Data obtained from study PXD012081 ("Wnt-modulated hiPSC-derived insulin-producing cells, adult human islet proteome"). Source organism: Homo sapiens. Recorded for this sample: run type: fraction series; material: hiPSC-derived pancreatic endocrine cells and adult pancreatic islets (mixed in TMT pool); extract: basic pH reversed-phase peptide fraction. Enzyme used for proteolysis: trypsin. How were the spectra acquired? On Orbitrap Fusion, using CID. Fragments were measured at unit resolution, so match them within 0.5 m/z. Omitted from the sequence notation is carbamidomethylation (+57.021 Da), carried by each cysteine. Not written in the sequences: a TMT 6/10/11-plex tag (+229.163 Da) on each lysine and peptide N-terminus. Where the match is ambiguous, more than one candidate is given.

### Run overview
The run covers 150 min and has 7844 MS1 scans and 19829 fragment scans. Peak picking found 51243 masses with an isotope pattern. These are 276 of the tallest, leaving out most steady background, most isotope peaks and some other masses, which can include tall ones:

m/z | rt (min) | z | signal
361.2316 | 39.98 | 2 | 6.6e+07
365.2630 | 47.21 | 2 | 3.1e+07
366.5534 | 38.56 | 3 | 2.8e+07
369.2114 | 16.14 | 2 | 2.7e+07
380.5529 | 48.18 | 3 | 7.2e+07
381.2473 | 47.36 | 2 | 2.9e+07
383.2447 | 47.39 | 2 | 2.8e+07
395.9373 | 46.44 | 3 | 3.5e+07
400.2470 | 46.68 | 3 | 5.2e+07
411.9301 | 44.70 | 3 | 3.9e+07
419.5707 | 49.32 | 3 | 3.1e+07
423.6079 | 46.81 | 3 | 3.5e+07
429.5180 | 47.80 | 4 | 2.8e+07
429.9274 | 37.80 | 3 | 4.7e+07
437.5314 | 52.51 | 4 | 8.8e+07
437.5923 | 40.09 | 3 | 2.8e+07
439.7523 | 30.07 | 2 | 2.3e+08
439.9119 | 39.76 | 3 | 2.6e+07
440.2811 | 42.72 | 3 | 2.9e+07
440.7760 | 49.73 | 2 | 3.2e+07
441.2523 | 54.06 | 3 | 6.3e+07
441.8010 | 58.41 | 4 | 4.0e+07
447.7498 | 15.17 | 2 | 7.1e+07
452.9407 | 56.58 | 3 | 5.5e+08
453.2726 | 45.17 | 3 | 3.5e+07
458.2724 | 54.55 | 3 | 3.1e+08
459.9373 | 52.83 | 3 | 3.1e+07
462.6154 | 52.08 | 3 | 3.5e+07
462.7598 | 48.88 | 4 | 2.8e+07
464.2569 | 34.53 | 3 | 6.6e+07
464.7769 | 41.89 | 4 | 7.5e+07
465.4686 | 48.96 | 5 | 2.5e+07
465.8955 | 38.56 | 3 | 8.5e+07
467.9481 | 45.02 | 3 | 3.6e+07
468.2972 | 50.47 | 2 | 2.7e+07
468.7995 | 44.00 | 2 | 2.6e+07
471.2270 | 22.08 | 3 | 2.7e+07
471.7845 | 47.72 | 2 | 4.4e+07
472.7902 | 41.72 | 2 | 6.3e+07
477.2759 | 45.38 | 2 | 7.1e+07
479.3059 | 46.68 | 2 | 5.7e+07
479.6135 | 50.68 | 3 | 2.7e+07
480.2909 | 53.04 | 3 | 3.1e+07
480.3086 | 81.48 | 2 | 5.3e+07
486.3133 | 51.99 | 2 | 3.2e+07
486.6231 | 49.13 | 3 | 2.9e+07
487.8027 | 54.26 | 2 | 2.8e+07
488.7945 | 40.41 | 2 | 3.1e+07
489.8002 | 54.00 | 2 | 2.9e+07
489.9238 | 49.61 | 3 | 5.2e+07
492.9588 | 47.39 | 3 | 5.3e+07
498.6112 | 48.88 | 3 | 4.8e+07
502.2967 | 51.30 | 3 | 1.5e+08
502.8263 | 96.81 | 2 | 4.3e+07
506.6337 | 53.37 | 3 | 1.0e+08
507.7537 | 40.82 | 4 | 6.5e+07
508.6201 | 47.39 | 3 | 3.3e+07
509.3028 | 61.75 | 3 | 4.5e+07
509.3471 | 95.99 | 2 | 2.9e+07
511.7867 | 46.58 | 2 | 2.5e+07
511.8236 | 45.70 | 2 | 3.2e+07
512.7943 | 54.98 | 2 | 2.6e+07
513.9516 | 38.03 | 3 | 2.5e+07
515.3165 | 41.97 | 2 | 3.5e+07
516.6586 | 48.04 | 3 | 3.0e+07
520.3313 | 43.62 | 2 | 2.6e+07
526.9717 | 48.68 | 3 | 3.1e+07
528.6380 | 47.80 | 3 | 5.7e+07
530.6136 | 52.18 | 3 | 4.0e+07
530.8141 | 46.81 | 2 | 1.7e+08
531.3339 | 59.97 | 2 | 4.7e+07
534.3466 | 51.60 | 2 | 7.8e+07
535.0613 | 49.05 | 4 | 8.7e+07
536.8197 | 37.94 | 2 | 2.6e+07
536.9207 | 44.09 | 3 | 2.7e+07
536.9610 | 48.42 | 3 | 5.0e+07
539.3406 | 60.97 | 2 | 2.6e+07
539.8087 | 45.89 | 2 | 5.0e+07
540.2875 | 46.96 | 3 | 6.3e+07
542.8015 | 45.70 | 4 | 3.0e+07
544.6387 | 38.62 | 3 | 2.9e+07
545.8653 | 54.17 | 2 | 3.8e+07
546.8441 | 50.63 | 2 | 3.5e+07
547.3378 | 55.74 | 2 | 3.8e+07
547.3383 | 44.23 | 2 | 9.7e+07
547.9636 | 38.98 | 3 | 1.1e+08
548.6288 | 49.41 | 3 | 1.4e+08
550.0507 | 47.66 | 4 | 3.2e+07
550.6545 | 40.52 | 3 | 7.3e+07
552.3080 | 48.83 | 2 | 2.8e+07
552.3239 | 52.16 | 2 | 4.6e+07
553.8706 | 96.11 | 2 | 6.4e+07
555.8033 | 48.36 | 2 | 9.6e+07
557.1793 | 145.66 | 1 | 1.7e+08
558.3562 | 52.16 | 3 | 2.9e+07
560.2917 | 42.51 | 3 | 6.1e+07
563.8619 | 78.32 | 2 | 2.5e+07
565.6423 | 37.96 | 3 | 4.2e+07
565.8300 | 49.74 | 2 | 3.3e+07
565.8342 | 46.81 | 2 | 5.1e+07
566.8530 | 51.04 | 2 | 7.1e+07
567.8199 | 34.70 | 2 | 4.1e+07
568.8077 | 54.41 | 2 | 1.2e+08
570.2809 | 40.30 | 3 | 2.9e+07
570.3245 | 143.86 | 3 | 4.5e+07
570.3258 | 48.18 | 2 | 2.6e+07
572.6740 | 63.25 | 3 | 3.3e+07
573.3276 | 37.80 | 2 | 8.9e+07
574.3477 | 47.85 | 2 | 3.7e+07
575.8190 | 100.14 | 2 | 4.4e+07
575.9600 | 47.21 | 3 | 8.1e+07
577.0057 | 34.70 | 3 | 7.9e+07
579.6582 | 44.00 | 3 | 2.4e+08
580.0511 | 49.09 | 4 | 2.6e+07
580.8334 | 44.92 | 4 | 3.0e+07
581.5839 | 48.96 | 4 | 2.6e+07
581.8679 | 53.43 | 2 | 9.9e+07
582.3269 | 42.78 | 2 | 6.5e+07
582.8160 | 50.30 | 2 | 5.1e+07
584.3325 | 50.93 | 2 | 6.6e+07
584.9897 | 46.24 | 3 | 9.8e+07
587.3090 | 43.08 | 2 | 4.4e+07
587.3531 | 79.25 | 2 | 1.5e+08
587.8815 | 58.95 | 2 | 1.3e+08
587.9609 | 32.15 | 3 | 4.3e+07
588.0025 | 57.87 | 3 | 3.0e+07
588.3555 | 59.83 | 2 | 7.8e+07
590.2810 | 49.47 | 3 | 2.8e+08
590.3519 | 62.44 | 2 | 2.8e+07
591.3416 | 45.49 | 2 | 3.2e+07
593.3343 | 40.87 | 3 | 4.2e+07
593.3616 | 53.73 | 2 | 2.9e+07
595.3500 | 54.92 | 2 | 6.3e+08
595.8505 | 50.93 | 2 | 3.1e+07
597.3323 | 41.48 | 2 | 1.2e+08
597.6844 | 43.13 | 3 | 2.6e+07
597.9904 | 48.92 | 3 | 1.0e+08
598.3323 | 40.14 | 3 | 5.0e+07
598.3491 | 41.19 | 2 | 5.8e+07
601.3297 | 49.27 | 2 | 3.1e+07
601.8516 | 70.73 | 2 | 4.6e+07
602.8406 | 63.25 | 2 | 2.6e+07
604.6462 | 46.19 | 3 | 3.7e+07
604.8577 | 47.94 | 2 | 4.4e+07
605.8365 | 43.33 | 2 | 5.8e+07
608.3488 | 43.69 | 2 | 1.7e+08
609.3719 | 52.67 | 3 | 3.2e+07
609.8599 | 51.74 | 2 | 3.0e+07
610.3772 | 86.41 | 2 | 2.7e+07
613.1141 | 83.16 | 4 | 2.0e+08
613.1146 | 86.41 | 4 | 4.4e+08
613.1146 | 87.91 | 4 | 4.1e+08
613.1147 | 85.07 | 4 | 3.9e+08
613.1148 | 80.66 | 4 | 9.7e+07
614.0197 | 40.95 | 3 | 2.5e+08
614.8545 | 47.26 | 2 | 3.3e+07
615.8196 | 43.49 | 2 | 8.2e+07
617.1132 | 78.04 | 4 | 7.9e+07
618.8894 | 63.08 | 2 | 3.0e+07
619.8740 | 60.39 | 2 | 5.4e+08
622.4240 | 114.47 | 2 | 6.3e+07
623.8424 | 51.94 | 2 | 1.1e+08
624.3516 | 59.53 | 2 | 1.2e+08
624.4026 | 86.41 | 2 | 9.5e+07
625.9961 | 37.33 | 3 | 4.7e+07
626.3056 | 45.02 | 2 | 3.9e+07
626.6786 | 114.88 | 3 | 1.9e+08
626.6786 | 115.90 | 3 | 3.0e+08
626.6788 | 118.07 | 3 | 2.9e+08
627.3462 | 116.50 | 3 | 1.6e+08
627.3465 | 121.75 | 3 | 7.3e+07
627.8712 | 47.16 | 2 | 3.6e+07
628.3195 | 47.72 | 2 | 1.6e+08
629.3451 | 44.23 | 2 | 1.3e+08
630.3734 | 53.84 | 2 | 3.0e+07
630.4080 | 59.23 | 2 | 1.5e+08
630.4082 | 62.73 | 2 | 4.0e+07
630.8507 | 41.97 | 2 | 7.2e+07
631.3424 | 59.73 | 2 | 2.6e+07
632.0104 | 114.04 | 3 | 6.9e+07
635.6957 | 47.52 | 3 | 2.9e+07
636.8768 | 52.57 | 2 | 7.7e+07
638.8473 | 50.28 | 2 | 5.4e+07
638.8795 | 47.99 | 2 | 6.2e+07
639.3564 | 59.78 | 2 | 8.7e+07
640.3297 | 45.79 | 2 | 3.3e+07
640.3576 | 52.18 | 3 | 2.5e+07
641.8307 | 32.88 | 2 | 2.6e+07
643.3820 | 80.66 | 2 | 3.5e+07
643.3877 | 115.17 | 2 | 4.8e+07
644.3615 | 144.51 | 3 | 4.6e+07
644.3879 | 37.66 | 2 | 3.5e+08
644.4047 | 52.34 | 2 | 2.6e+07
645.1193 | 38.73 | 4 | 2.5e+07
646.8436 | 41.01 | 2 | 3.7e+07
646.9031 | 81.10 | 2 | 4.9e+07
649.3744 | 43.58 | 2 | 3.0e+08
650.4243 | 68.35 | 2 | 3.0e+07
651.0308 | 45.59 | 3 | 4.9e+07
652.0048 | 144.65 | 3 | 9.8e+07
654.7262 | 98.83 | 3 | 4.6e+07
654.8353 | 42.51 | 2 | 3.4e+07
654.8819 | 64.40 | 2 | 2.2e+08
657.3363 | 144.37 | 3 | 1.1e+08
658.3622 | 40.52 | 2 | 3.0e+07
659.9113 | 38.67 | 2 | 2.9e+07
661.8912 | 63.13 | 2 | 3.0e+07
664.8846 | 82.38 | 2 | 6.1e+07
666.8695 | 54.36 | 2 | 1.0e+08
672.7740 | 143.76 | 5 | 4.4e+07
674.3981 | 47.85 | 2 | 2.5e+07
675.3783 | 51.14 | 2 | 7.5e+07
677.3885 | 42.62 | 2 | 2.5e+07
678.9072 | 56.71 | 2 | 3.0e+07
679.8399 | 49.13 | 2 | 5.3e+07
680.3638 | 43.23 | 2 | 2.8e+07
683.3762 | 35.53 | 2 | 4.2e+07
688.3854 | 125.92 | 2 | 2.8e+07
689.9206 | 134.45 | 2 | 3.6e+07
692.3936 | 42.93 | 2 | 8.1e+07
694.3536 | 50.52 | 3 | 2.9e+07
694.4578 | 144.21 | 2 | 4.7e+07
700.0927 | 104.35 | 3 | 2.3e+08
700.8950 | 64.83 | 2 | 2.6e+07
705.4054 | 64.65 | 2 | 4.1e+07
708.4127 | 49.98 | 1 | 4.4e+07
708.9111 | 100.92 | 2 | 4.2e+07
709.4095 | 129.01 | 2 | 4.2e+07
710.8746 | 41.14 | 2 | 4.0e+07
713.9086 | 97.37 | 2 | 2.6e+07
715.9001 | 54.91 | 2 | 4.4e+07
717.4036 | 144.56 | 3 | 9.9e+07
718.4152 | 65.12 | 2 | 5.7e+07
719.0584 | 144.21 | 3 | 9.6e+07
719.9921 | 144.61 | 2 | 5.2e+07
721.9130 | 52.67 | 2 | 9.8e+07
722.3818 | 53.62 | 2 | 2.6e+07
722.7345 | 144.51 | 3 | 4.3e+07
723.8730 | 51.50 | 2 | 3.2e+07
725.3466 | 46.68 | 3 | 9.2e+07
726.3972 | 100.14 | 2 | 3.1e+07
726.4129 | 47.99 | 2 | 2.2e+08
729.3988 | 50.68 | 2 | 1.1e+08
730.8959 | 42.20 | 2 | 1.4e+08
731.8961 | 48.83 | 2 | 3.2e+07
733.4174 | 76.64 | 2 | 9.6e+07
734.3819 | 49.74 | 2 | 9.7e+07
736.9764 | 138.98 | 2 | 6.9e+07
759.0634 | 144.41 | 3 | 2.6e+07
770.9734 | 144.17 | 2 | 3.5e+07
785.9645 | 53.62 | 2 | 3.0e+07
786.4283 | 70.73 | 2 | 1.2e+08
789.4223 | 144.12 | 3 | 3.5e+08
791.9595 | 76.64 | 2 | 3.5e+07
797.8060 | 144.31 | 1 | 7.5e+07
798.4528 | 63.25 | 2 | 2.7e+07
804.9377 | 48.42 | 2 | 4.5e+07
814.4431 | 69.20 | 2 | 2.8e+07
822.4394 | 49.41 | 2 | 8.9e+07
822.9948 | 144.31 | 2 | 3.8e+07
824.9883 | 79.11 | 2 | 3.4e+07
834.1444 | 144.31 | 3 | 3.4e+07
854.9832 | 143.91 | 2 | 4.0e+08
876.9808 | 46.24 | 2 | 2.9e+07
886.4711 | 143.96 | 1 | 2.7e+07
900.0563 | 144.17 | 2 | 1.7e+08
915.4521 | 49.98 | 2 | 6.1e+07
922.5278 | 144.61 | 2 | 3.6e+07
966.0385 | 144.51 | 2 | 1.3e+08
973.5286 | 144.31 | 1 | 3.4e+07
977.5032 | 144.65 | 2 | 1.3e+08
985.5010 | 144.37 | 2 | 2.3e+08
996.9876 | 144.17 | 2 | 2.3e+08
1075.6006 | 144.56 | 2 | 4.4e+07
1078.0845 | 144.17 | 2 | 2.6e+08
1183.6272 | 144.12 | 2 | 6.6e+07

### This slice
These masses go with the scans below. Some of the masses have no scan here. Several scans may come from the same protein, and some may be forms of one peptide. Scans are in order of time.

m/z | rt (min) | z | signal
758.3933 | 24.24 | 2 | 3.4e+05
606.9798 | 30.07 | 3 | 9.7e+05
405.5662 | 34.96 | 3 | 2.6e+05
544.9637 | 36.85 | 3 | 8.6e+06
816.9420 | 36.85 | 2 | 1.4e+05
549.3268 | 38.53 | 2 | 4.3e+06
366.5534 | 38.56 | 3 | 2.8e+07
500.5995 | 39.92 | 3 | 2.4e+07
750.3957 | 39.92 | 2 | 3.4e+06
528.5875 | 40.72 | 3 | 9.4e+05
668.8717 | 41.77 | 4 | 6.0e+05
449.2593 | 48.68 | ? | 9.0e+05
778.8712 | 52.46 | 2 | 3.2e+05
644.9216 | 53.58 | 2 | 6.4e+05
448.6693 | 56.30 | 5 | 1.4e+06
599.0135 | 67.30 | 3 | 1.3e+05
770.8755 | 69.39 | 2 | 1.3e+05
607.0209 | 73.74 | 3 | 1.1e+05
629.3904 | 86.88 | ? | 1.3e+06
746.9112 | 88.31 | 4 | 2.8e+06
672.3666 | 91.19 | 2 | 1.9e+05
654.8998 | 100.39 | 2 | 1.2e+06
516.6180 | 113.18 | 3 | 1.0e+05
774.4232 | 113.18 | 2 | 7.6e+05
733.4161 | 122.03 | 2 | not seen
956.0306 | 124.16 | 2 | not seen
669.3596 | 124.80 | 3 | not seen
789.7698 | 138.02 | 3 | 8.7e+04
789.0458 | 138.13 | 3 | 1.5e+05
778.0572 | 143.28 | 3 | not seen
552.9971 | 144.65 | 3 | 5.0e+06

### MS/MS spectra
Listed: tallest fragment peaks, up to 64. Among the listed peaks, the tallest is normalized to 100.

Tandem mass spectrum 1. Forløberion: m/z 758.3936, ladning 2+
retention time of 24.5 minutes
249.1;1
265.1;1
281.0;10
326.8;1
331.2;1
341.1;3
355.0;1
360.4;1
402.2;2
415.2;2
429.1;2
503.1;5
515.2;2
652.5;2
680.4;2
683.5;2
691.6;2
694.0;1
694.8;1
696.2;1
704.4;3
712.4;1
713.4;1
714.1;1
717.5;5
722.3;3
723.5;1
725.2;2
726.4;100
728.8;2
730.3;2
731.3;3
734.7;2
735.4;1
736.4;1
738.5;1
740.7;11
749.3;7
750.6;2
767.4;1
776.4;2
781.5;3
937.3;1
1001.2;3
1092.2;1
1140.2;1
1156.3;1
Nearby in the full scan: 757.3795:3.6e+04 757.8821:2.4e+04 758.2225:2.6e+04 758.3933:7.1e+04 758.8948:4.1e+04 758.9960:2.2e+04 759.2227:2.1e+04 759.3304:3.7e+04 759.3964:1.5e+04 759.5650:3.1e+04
Fragment assignments: b4 652.5 | precursor-H2O++ 749.3 | b5 781.5 | y8 1001.2
Top hit: TAIHEVM[Oxidation]EQGR (confidence 90%)

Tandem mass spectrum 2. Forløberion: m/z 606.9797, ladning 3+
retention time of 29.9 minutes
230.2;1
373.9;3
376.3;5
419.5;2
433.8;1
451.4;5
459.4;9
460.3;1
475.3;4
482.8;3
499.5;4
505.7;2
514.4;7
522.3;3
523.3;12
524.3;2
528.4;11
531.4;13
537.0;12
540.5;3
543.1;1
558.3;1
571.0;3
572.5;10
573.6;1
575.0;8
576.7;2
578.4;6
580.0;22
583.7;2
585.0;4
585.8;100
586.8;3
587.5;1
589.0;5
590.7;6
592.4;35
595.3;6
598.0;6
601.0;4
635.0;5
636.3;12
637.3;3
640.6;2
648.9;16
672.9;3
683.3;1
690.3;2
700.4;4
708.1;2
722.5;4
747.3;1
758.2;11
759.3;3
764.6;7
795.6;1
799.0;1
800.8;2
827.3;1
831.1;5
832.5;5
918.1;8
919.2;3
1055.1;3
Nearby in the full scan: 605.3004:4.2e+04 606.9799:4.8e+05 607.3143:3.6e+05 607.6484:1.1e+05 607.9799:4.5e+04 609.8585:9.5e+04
Fragment assignments: b7++ 459.4 | b3 475.3 | y2 523.3 | y2 isotope 524.3 | b8++ 528.4 | y6++ 531.4 | b4 572.5 | b4 isotope 573.6 | b9++ 592.4 | y3 636.3 | y3 isotope 637.3 | b10++ 648.9 | y9++ 672.9 | b11++ 722.5 | b6 758.2 | b6 isotope 759.3 | y4 764.6
Top hit: SSAPGECHQIM[Oxidation]K (confidence 99%)

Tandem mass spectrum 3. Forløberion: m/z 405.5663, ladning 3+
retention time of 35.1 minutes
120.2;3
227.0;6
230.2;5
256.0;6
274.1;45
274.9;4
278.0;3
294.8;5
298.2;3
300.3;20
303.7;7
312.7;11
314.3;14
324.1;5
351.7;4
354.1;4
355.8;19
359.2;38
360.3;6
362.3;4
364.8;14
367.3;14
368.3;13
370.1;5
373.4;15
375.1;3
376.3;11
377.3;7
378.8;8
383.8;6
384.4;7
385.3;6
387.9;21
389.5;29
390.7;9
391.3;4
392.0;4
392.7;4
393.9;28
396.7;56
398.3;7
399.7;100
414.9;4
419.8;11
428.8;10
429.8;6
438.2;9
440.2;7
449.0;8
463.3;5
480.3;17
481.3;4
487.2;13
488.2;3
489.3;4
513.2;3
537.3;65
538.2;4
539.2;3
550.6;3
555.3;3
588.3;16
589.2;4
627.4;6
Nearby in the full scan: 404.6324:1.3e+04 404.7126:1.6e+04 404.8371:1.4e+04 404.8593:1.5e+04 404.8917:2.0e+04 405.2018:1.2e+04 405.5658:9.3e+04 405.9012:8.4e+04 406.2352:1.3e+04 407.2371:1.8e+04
Fragment assignments: b3++ 314.3 | b4-H2O++ 355.8 | y3 359.2 | y3 isotope 360.3 | b4++ 364.8 | b1 367.3 | precursor-H2O+++ 399.7 | b5-H2O++ 419.8 | b5++ 428.8 | b2 480.3 | b2 isotope 481.3 | y4 487.2 | y4 isotope 488.2 | y5 588.3 | y5 isotope 589.2 | b3 627.4
Top hit: HLFTQPSR (confidence 95%)

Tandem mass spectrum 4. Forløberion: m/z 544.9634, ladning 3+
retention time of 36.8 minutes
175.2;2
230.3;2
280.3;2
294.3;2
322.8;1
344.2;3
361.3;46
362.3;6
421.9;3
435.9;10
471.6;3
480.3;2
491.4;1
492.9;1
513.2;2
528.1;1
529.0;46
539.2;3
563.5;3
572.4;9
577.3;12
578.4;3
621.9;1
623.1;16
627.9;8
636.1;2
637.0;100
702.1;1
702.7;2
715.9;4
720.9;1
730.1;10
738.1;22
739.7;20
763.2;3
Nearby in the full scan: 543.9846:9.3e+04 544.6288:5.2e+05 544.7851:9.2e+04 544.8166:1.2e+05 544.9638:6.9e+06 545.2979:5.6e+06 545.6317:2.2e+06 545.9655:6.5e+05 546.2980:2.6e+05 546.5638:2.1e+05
Fragment assignments: y2-NH3 344.2 | y2 361.3 | y2 isotope 362.3 | b4++ 435.9 | b5++ 471.6 | b6++ 529.0 | precursor-H2O+++ 539.2 | b7-H2O++ 563.5 | b7++ 572.4 | y4 577.3 | y4 isotope 578.4 | b8-H2O++ 627.9 | b8++ 637.0 | b9++ 730.1 | y6 763.2
Top hit: KGPEADSEWR (confidence 99%)

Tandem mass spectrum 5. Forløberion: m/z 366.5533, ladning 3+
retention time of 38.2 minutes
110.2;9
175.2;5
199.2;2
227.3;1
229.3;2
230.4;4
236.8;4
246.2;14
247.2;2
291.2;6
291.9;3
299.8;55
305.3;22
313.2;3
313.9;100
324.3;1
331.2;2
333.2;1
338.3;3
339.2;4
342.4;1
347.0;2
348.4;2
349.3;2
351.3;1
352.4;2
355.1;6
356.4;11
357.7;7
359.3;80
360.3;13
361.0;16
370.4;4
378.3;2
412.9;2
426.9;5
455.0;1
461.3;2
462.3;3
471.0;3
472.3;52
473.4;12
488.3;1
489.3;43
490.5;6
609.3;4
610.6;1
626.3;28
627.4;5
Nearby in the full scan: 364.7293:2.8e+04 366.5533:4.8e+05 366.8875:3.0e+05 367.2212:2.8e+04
Fragment assignments: imm H 110.2 | y1 175.2 | y4++ 236.8 | y2 246.2 | y5++ 305.3 | b3++ 313.9 | y3 359.3 | y3 isotope 360.3 | b4++ 370.4 | b5++ 426.9 | b6++ 462.3 | y4 472.3 | y4 isotope 473.4 | b2 489.3 | b2 isotope 490.5 | b3 626.3 | b3 isotope 627.4
Top hit: MQHLIAR (confidence 99%)

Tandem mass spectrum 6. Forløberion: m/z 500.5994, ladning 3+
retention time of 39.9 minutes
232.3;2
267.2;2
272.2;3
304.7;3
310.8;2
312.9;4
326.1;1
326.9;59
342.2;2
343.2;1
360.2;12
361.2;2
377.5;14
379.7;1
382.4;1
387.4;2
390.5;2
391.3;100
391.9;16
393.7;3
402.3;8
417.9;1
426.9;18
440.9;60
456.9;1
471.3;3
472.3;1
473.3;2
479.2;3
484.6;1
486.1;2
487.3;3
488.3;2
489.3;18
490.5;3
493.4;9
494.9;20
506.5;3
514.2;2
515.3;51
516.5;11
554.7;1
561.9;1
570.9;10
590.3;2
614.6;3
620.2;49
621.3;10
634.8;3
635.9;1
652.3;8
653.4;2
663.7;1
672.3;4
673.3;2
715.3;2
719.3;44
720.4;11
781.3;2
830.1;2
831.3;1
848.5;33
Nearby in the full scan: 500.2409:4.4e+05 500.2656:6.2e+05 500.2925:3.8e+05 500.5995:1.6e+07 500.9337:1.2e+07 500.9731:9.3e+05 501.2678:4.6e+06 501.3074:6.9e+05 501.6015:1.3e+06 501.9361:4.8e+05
Fragment assignments: y2 232.3 | b4++ 326.9 | y3 360.2 | y3 isotope 361.2 | b5++ 391.3 | b2 402.3 | b6++ 440.9 | y4-H2O 471.3 | a3 487.3 | y4 489.3 | y8++ 493.4 | precursor-H2O+++ 494.9 | b7++ 506.5 | b3 515.3 | b3 isotope 516.5 | b8++ 570.9 | y5 620.2 | y5 isotope 621.3 | b9++ 634.8 | b4 652.3 | b4 isotope 653.4 | y6 719.3 | y6 isotope 720.4 | y7 848.5
Top hit: TAIHEVMEQGR (confidence 99%)

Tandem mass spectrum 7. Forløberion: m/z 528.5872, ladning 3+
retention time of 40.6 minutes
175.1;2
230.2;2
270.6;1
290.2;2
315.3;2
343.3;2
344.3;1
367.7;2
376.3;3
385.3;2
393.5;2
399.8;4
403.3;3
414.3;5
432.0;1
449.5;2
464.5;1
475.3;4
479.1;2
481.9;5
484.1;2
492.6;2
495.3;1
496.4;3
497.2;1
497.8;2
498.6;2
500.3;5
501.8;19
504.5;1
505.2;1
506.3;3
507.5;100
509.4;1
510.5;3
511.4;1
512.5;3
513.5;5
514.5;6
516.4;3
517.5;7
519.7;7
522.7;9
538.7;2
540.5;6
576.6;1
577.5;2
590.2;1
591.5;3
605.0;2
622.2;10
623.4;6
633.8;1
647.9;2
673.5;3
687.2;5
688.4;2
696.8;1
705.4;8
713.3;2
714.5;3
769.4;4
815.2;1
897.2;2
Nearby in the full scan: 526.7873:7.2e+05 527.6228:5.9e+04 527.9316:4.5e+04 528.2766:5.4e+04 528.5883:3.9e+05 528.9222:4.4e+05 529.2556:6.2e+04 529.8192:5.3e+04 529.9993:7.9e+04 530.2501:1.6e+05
Fragment assignments: y1 175.1 | y3 403.3 | y7++ 481.9 | y8++ 538.7 | y4 540.5 | b7++ 591.5 | b3 622.2 | b9++ 705.4 | b4 769.4
Top hit: YN[Deamidated]NFQM[Oxidation]HLDR (confidence 60%); or YNN[Deamidated]FQM[Oxidation]HLDR (confidence 35%)

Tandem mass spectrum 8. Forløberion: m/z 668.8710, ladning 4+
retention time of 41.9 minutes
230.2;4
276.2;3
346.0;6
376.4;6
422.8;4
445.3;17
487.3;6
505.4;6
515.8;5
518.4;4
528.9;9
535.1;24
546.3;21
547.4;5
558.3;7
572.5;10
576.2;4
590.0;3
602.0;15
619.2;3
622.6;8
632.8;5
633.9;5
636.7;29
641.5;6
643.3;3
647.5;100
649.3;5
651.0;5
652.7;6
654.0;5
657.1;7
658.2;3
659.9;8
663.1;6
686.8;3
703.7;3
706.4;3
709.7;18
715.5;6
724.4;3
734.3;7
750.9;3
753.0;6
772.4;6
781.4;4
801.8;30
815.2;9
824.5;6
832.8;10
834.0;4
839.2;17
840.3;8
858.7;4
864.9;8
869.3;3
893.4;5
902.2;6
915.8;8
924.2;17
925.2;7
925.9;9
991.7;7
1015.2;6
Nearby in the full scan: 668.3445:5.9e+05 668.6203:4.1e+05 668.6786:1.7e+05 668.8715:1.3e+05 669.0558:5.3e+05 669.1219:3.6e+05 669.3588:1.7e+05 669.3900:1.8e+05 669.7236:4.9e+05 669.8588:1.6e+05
Fragment assignments: y1 376.4 | y11+++ 535.1 | b4 546.3 | b4 isotope 547.4 | y13+++ 602.0 | b5 643.3 | y16+++ 709.7 | y10++ 753.0 | y11++ 801.8 | y13++ 902.2 | b16++ 991.7 | y15++ 1015.2
Top hit: TSGAPPESNPGDVKGEGTRK selected as M+1 (confidence 99%)

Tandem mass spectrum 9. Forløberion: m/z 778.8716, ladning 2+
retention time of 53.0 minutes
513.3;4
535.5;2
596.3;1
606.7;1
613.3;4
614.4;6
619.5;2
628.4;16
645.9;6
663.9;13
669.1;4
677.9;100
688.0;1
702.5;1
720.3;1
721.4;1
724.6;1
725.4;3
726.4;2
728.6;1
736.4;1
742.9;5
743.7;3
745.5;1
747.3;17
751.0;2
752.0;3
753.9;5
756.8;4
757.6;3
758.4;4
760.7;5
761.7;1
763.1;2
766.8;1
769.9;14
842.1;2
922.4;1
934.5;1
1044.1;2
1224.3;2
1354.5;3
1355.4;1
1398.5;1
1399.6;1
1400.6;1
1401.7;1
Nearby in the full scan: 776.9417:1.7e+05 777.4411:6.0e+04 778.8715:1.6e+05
Fragment assignments: b3 513.3 | b4 614.4 | b9++ 628.4 | b10++ 677.9 | precursor-H2O++ 769.9 | b10 1354.5 | b10 isotope 1355.4
Top hit: APDTHGNM[Oxidation]WVPS (confidence 98%)

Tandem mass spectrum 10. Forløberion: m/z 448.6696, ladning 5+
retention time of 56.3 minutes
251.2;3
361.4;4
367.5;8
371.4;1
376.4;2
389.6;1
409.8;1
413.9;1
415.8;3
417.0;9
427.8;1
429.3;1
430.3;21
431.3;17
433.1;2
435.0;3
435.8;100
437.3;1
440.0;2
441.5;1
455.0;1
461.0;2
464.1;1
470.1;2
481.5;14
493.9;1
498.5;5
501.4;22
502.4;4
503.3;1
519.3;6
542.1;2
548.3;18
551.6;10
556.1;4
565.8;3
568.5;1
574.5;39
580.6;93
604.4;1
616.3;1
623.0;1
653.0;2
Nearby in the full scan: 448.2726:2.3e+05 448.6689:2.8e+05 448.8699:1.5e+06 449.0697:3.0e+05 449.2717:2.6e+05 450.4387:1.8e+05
Fragment assignments: y2++ 367.5 | y3++ 417.0 | b2 430.3 | y7+++ 435.8 | y8+++ 481.5 | y4++ 498.5 | b3 501.4 | b3 isotope 502.4 | y9+++ 519.3 | y10+++ 548.3 | y11-H2O+++ 574.5 | y11+++ 580.6
Top hit: SLAPSIHGHDYVKK (confidence 99%)

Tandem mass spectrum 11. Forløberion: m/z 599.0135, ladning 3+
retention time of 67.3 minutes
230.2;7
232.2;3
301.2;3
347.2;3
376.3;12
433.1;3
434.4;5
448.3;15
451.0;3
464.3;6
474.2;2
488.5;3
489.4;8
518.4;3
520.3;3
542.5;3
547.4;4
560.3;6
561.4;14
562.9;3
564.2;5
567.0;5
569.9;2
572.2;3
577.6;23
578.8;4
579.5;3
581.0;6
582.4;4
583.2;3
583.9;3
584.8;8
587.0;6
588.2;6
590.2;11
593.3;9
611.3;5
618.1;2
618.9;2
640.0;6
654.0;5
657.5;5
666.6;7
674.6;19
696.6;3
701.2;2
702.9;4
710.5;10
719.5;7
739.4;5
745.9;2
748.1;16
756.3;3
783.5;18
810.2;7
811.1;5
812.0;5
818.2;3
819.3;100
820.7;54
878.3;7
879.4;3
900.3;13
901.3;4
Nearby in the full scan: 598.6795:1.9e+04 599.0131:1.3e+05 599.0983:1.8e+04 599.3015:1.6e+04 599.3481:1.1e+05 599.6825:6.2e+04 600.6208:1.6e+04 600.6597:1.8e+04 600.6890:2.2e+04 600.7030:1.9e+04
Fragment assignments: b1 301.2 | y1 376.3 | b5++ 448.3 | b2 464.3 | y2 489.4 | y3 560.3 | b7++ 561.4 | b3 611.3 | y4 674.6 | b10++ 710.5 | y10++ 748.1 | y6 900.3 | y6 isotope 901.3
Top hit: AYFQRPENALK (confidence 99%)

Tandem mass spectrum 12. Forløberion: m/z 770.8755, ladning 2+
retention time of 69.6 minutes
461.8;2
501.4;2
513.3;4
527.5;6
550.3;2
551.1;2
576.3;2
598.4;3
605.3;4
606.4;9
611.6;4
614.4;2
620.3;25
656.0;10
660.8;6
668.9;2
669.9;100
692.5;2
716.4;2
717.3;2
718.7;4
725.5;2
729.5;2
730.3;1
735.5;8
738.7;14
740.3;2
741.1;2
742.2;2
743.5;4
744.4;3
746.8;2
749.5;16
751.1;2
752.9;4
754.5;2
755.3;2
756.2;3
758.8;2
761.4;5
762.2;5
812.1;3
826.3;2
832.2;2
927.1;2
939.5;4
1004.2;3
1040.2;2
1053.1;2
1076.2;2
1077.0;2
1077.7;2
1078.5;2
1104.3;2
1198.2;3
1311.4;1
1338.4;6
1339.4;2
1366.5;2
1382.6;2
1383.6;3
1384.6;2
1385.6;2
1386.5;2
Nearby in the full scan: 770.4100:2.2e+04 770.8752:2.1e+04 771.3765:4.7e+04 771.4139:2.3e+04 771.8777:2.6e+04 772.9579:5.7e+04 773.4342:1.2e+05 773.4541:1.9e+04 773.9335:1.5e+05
Compared with scan 9, the neutral mass is about 15.99 Da lighter. Recurring here: that scan's b3 and b4. Moved by the same mass, divided by the ion's charge: that scan's b9++ to 620.3, b10++ to 669.9.
Fragment assignments: b3 513.3 | b4 614.4 | b9++ 620.3 | b10++ 669.9
Top hit: APDTHGNMWVPS (confidence 90%)

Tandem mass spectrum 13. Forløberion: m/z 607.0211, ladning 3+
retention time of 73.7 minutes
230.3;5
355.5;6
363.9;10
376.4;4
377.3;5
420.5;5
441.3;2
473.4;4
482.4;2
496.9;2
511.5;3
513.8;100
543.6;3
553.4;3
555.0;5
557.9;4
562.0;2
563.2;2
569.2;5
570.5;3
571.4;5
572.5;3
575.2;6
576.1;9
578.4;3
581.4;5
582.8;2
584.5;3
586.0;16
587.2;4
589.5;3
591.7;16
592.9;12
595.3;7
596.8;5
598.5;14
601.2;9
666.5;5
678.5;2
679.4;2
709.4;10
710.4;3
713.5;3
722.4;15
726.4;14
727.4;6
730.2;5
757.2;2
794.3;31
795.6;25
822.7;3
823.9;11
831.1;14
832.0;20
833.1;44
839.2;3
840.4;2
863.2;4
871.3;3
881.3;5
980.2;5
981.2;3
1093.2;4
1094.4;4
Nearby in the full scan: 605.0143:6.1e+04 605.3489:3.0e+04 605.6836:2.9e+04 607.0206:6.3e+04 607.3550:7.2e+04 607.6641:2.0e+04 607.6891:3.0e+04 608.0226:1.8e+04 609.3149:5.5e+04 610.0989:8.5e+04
Fragment assignments: y4++ 363.9 | b1 377.3 | y7++ 513.8 | b3 578.4 | precursor-H2O+++ 601.2 | y10++ 678.5 | y4-NH3 709.4 | y4-NH3 isotope 710.4 | y4 726.4 | y4 isotope 727.4 | b5 794.3 | b6 881.3
Top hit: FSNTDSVLPPKR (confidence 99%)

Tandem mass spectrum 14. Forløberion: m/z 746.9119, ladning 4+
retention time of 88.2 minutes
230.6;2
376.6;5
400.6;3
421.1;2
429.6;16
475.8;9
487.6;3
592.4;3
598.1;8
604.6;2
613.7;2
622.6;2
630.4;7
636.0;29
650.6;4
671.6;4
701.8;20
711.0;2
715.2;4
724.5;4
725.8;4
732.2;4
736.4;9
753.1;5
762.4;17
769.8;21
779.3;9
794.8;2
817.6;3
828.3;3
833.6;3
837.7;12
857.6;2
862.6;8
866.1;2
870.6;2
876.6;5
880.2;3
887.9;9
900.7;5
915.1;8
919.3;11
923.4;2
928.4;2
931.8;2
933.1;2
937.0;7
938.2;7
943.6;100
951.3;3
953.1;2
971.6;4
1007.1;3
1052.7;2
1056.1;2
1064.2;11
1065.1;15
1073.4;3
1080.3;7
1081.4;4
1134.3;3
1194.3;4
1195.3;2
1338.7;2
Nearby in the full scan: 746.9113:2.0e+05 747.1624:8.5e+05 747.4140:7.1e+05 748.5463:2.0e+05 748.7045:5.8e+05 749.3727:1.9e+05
Fragment assignments: y1 376.6 | b2 400.6 | y5++ 429.6 | y2 475.8 | b3 487.6 | y3 604.6 | y15+++ 636.0 | b4 650.6 | y10++ 671.6 | y4 701.8 | y18+++ 736.4 | b19+++ 762.4 | y12++ 769.8 | y19+++ or b5 779.3 | b21+++ 837.7 | b6-H2O 862.6 | b15++ 915.1
Top hit: GLSYETAENPRPVGQLADRPEVK (confidence 99%)

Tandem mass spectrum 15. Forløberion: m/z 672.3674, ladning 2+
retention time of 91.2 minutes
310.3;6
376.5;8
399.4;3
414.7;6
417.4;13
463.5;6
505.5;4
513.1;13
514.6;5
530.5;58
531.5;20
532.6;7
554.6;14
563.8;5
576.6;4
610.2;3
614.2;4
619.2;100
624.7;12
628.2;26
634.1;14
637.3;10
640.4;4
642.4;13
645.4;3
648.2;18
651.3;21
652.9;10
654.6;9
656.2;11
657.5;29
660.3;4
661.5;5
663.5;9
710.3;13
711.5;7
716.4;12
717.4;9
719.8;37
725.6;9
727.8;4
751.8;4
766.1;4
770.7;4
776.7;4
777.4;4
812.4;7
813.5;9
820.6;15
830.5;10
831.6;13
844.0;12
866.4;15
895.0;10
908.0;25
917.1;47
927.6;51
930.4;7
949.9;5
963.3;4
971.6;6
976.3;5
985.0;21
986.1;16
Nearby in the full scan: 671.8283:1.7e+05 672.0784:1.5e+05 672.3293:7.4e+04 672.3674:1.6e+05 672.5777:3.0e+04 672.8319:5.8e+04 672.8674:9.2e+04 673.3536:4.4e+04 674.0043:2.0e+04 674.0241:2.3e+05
Fragment assignments: y4 417.4 | y6 619.2 | precursor-H2O++ 663.5 | b5 725.6 | b6 812.4 | b7 927.6 | y9 930.4
Top hit: LAPITSDPTEA (confidence 95%)

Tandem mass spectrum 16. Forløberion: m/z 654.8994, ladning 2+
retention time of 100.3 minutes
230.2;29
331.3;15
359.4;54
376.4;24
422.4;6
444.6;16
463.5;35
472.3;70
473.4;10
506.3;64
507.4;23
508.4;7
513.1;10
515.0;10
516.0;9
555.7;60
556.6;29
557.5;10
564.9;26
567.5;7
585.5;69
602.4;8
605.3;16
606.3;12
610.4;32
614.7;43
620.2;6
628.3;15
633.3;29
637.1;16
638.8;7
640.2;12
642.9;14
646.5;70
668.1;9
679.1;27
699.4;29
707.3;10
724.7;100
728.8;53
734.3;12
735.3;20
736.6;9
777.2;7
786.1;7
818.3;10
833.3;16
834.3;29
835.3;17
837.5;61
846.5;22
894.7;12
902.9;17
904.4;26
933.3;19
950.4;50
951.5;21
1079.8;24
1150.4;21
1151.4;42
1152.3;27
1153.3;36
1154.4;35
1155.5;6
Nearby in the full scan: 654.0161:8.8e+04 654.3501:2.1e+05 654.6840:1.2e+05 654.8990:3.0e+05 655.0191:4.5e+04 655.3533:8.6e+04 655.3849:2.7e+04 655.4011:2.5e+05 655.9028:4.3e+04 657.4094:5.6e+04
Fragment assignments: a1 331.3 | b1 359.4 | y1 376.4 | y2 463.5 | b2 472.3 | b2 isotope 473.4 | b3-H2O 567.5 | b3 585.5 | y3 610.4 | b4 699.4 | y4-NH3 707.3 | y4 724.7 | y5 837.5 | b5 846.5 | y6 950.4 | y6 isotope 951.5
Top hit: ELINFSK (confidence 99%)

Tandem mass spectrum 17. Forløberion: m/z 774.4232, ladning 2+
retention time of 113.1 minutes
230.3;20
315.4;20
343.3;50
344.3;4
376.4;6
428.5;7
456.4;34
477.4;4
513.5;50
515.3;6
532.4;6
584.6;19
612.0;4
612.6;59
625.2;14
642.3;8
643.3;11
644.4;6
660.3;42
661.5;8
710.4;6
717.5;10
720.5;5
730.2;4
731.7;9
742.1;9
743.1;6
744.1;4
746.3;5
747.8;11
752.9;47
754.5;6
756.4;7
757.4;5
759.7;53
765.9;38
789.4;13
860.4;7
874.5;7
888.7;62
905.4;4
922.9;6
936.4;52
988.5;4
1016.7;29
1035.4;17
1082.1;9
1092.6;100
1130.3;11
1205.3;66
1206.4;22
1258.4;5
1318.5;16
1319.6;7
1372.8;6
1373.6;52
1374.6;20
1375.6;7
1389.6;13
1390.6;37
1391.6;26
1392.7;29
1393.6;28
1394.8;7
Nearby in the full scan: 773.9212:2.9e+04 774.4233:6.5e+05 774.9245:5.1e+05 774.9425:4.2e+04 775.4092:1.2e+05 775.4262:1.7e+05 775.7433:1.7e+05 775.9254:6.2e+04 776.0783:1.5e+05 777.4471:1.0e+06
Fragment assignments: a1 315.4 | b1 343.3 | a2 428.5 | b2 456.4 | b3 513.5 | y4-NH3 515.3 | y4 532.4 | a4 584.6 | b4 612.6 | y5-H2O 642.3 | y5-NH3 643.3 | y5-NH3 isotope 644.4 | y5 660.3 | y5 isotope 661.5 | b5 759.7 | y6 789.4 | b6 888.7 | y7 936.4 | b7 1016.7 | y8 1035.4 | y9 1092.6 | y10 1205.3 | y10 isotope 1206.4 | b10 1373.6 | b10 isotope 1374.6
Top hit: LLGVFEQNQDR (confidence 99%)

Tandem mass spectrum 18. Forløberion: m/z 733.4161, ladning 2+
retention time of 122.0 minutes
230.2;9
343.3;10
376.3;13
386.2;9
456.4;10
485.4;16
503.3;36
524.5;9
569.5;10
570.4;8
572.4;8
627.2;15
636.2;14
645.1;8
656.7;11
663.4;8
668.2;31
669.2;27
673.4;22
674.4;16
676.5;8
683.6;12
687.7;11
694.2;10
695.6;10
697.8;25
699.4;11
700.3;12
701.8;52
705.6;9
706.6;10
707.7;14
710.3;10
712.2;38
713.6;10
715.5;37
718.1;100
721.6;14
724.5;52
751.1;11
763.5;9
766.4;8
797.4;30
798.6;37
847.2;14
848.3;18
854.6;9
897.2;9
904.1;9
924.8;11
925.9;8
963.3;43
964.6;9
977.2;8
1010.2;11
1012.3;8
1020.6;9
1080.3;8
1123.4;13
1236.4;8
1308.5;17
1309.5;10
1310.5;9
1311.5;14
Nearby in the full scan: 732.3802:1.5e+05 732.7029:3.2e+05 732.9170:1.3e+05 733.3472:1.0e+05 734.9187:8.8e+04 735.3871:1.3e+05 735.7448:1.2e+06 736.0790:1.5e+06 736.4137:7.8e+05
Fragment assignments: b2 386.2 | y4 503.3 | b4 636.2 | precursor-H2O++ 724.5 | b6 848.3 | b7 963.3 | y9 1080.3
Top hit: GVYSVIDQLSR (confidence 85%)

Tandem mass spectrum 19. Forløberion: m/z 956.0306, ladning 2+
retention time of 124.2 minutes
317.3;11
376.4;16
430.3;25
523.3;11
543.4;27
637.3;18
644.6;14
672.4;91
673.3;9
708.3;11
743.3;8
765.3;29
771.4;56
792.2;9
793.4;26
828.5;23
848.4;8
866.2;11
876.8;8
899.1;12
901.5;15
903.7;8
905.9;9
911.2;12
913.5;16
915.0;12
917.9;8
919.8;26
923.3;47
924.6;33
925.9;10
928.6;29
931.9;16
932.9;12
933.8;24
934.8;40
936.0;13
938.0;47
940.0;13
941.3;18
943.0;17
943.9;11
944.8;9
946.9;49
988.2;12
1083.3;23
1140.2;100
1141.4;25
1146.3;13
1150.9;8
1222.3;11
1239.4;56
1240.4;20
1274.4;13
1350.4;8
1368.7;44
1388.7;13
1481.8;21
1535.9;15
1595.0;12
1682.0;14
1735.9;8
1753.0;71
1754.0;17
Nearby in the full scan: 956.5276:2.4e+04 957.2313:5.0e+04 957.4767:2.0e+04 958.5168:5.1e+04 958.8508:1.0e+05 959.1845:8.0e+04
Fragment assignments: b1 317.3 | y1 376.4 | b2 430.3 | y2 523.3 | b3 543.4 | y3 637.3 | b4 672.4 | b4 isotope 673.3 | y4 708.3 | a5 743.3 | y5 765.3 | b5 771.4 | b6 828.5 | y6-H2O 848.4 | y6 866.2 | y7 923.3 | precursor-H2O++ 946.9 | y8 1083.3 | y9 1140.2 | y9 isotope 1141.4 | y10 1239.4 | y10 isotope 1240.4 | y11-H2O 1350.4 | y11 1368.7 | b12 1388.7 | y12 1481.8 | b13 1535.9 | y13 1595.0
Top hit: SLLEVGCGTGANFK (confidence 90%)

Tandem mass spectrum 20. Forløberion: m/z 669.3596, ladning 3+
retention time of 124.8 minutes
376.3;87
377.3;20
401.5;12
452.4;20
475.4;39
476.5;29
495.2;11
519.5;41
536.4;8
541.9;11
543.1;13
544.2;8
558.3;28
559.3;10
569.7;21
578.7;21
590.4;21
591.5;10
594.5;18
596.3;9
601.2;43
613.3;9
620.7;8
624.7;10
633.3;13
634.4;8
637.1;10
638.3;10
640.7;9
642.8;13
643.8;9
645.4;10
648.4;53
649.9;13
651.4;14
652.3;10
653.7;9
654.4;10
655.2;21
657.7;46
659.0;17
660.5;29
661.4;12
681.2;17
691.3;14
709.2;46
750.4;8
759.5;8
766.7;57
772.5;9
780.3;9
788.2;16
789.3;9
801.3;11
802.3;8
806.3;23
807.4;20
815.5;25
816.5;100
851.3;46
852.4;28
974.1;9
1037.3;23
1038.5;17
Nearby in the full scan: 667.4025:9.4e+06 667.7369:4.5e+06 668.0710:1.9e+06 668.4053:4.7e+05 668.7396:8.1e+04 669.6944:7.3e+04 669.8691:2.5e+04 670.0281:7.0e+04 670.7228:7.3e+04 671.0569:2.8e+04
Fragment assignments: y1 376.3 | y1 isotope 377.3 | y2 475.4 | b7++ 519.5 | b3 558.3 | b3 isotope 559.3 | y3 590.4 | y3 isotope 591.5 | b8++ 601.2 | b4 655.2 | y4 691.3 | b10++ 709.2 | b11++ 766.7 | y5 806.3 | b6 851.3 | b6 isotope 852.4
Top hit: NVDPPVWYDTDVK (confidence 99%)

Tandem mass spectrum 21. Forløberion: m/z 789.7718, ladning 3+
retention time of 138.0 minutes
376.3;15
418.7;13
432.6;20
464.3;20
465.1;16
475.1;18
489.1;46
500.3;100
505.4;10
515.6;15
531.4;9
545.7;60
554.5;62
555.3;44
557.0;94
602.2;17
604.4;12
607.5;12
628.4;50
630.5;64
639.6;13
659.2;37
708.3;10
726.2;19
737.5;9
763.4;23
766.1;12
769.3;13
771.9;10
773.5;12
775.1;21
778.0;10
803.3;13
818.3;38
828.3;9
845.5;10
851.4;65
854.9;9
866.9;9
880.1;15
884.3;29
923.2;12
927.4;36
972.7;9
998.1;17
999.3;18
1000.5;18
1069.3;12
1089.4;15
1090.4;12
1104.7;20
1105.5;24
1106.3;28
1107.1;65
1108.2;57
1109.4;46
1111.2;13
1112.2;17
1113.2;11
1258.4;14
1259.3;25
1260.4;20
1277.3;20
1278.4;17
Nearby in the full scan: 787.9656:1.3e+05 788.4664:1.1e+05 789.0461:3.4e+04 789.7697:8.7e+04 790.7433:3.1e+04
Fragment assignments: none
Top hit: unknown

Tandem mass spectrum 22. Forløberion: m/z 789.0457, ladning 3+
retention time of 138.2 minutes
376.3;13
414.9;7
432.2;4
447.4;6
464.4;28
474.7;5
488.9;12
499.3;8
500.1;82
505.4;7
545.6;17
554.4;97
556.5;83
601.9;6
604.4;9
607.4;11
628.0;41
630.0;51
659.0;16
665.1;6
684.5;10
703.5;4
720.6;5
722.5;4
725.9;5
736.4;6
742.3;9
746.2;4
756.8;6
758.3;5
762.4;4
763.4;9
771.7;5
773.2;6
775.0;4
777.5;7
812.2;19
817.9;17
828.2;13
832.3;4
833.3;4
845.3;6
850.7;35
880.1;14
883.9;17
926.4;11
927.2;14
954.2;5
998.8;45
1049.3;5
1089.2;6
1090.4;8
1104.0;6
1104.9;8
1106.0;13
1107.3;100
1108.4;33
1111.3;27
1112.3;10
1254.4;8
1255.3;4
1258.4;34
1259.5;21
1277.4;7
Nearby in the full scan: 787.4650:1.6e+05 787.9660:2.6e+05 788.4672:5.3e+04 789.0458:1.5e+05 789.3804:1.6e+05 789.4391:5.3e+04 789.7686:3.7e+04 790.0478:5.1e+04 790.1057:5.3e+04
Fragment assignments: y1 376.3 | y7++ 554.4 | b8++ 556.5 | y3 607.4 | y8++ 628.0 | b9++ 630.0 | b4 665.1 | y9++ 684.5 | y4 736.4 | b11++ 758.3 | b5 828.2 | y5-H2O 832.3 | y12++ 850.7 | b13++ 880.1 | b6 927.2 | y7-NH3 1090.4 | y7 1107.3 | y7 isotope 1108.4 | b8 1111.3 | b8 isotope 1112.3 | y8 1254.4 | y8 isotope 1255.3 | b9 1258.4 | b9 isotope 1259.5
Top hit: GCSMYVALFPCNECAK (confidence 99%)

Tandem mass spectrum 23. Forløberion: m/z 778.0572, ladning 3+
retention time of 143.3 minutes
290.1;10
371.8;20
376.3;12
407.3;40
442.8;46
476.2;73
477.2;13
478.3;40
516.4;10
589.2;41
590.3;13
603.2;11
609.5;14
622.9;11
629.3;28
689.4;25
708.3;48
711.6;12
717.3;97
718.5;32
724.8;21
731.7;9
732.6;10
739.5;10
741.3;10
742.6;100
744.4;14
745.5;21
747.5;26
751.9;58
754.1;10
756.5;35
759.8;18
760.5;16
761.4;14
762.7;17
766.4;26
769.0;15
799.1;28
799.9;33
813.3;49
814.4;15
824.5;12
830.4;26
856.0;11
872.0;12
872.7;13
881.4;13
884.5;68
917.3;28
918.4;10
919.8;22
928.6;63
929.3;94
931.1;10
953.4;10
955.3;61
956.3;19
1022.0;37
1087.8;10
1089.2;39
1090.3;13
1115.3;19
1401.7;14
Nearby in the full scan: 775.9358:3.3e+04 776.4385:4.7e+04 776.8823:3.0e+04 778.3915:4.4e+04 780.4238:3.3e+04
Fragment assignments: y2 290.1 | b6++ 407.3 | y3 476.2 | y3 isotope 477.2 | b8++ 478.3 | y4 589.2 | y4 isotope 590.3 | y10++ 609.5 | b4 629.3 | y11++ 689.4 | b12++ 708.3 | y5 717.3 | y5 isotope 718.5 | y12++ 724.8 | b13++ 751.9 | y13++ 760.5 | b6 813.3 | b6 isotope 814.4 | y6 830.4 | b15++ 872.7 | b7 884.5 | y7 917.3 | y7 isotope 918.4 | b16++ 929.3 | b8 955.3 | b8 isotope 956.3 | b17++ 1022.0 | y9 1089.2 | y9 isotope 1090.3
Top hit: DGNLIAAACQN[Deamidated]GSIQIWDR (confidence 98%)

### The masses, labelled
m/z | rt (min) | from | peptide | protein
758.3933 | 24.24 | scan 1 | TAIHEVM[Oxidation]EQGR | MCM3
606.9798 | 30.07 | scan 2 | SSAPGECHQIM[Oxidation]K | MACF1
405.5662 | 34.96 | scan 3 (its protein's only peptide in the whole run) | HLFTQPSR | TMEM135 (rests on one peptide)
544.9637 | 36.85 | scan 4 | KGPEADSEWR | EIF3A
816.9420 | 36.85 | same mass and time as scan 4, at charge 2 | KGPEADSEWR | EIF3A
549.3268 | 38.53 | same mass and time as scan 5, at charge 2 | MQHLIAR | PKM
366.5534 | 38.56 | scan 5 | MQHLIAR | PKM
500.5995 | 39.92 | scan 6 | TAIHEVMEQGR | MCM3
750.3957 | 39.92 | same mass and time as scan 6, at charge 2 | TAIHEVMEQGR | MCM3
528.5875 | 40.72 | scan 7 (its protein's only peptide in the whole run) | YN[Deamidated]NFQM[Oxidation]HLDR (site uncertain) | SEC24D (rests on one peptide)
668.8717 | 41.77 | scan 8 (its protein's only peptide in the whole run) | TSGAPPESNPGDVKGEGTRK selected as M+1 | NFASC (rests on one peptide)
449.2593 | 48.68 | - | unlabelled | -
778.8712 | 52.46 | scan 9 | APDTHGNM[Oxidation]WVPS | TDP1
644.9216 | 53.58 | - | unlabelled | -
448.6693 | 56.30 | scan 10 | SLAPSIHGHDYVKK | MCM3
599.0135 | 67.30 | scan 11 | AYFQRPENALK | EIF3A
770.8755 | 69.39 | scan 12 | APDTHGNMWVPS | TDP1
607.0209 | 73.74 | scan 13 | FSNTDSVLPPKR | TDP1
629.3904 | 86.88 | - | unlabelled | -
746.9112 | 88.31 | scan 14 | GLSYETAENPRPVGQLADRPEVK | RTN1
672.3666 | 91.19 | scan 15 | LAPITSDPTEA | PKM
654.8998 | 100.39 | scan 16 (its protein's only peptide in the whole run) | ELINFSK | SOS1 (rests on one peptide)
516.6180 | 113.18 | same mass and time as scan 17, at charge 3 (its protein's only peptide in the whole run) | LLGVFEQNQDR | NUDT11 (rests on one peptide)
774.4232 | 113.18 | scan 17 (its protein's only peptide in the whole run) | LLGVFEQNQDR | NUDT11 (rests on one peptide)
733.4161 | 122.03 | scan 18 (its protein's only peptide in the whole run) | GVYSVIDQLSR | MYO9A (rests on one peptide)
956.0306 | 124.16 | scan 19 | SLLEVGCGTGANFK | TMT1A
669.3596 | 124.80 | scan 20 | NVDPPVWYDTDVK | HID1
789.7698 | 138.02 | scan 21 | unlabelled | -
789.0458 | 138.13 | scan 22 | GCSMYVALFPCNECAK | DCTD
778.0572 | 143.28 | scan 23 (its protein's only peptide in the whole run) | DGNLIAAACQN[Deamidated]GSIQIWDR | WDR70 (rests on one peptide)
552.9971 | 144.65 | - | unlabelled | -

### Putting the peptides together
- Scans 1, 6 and 10: 2 peptides of DNA replication licensing factor MCM3 (MCM3, P25205). These scans cover residues 302-315 and 420-430 of its 808 residues.
- Scans 4 and 11: 2 peptides of Eukaryotic translation initiation factor 3 subunit A (EIF3A, Q14152). These scans cover residues 3-13 and 901-910 of its 1382 residues.
- Scans 5 and 15: 2 peptides of Pyruvate kinase PKM (PKM, P14618). These scans cover residues 377-383 and 401-411 of its 531 residues.
- Scans 9, 12 and 13: 2 peptides of Tyrosyl-DNA phosphodiesterase 1 (TDP1, Q9NUW8). These scans cover residues 65-76 and 597-608 of its 608 residues.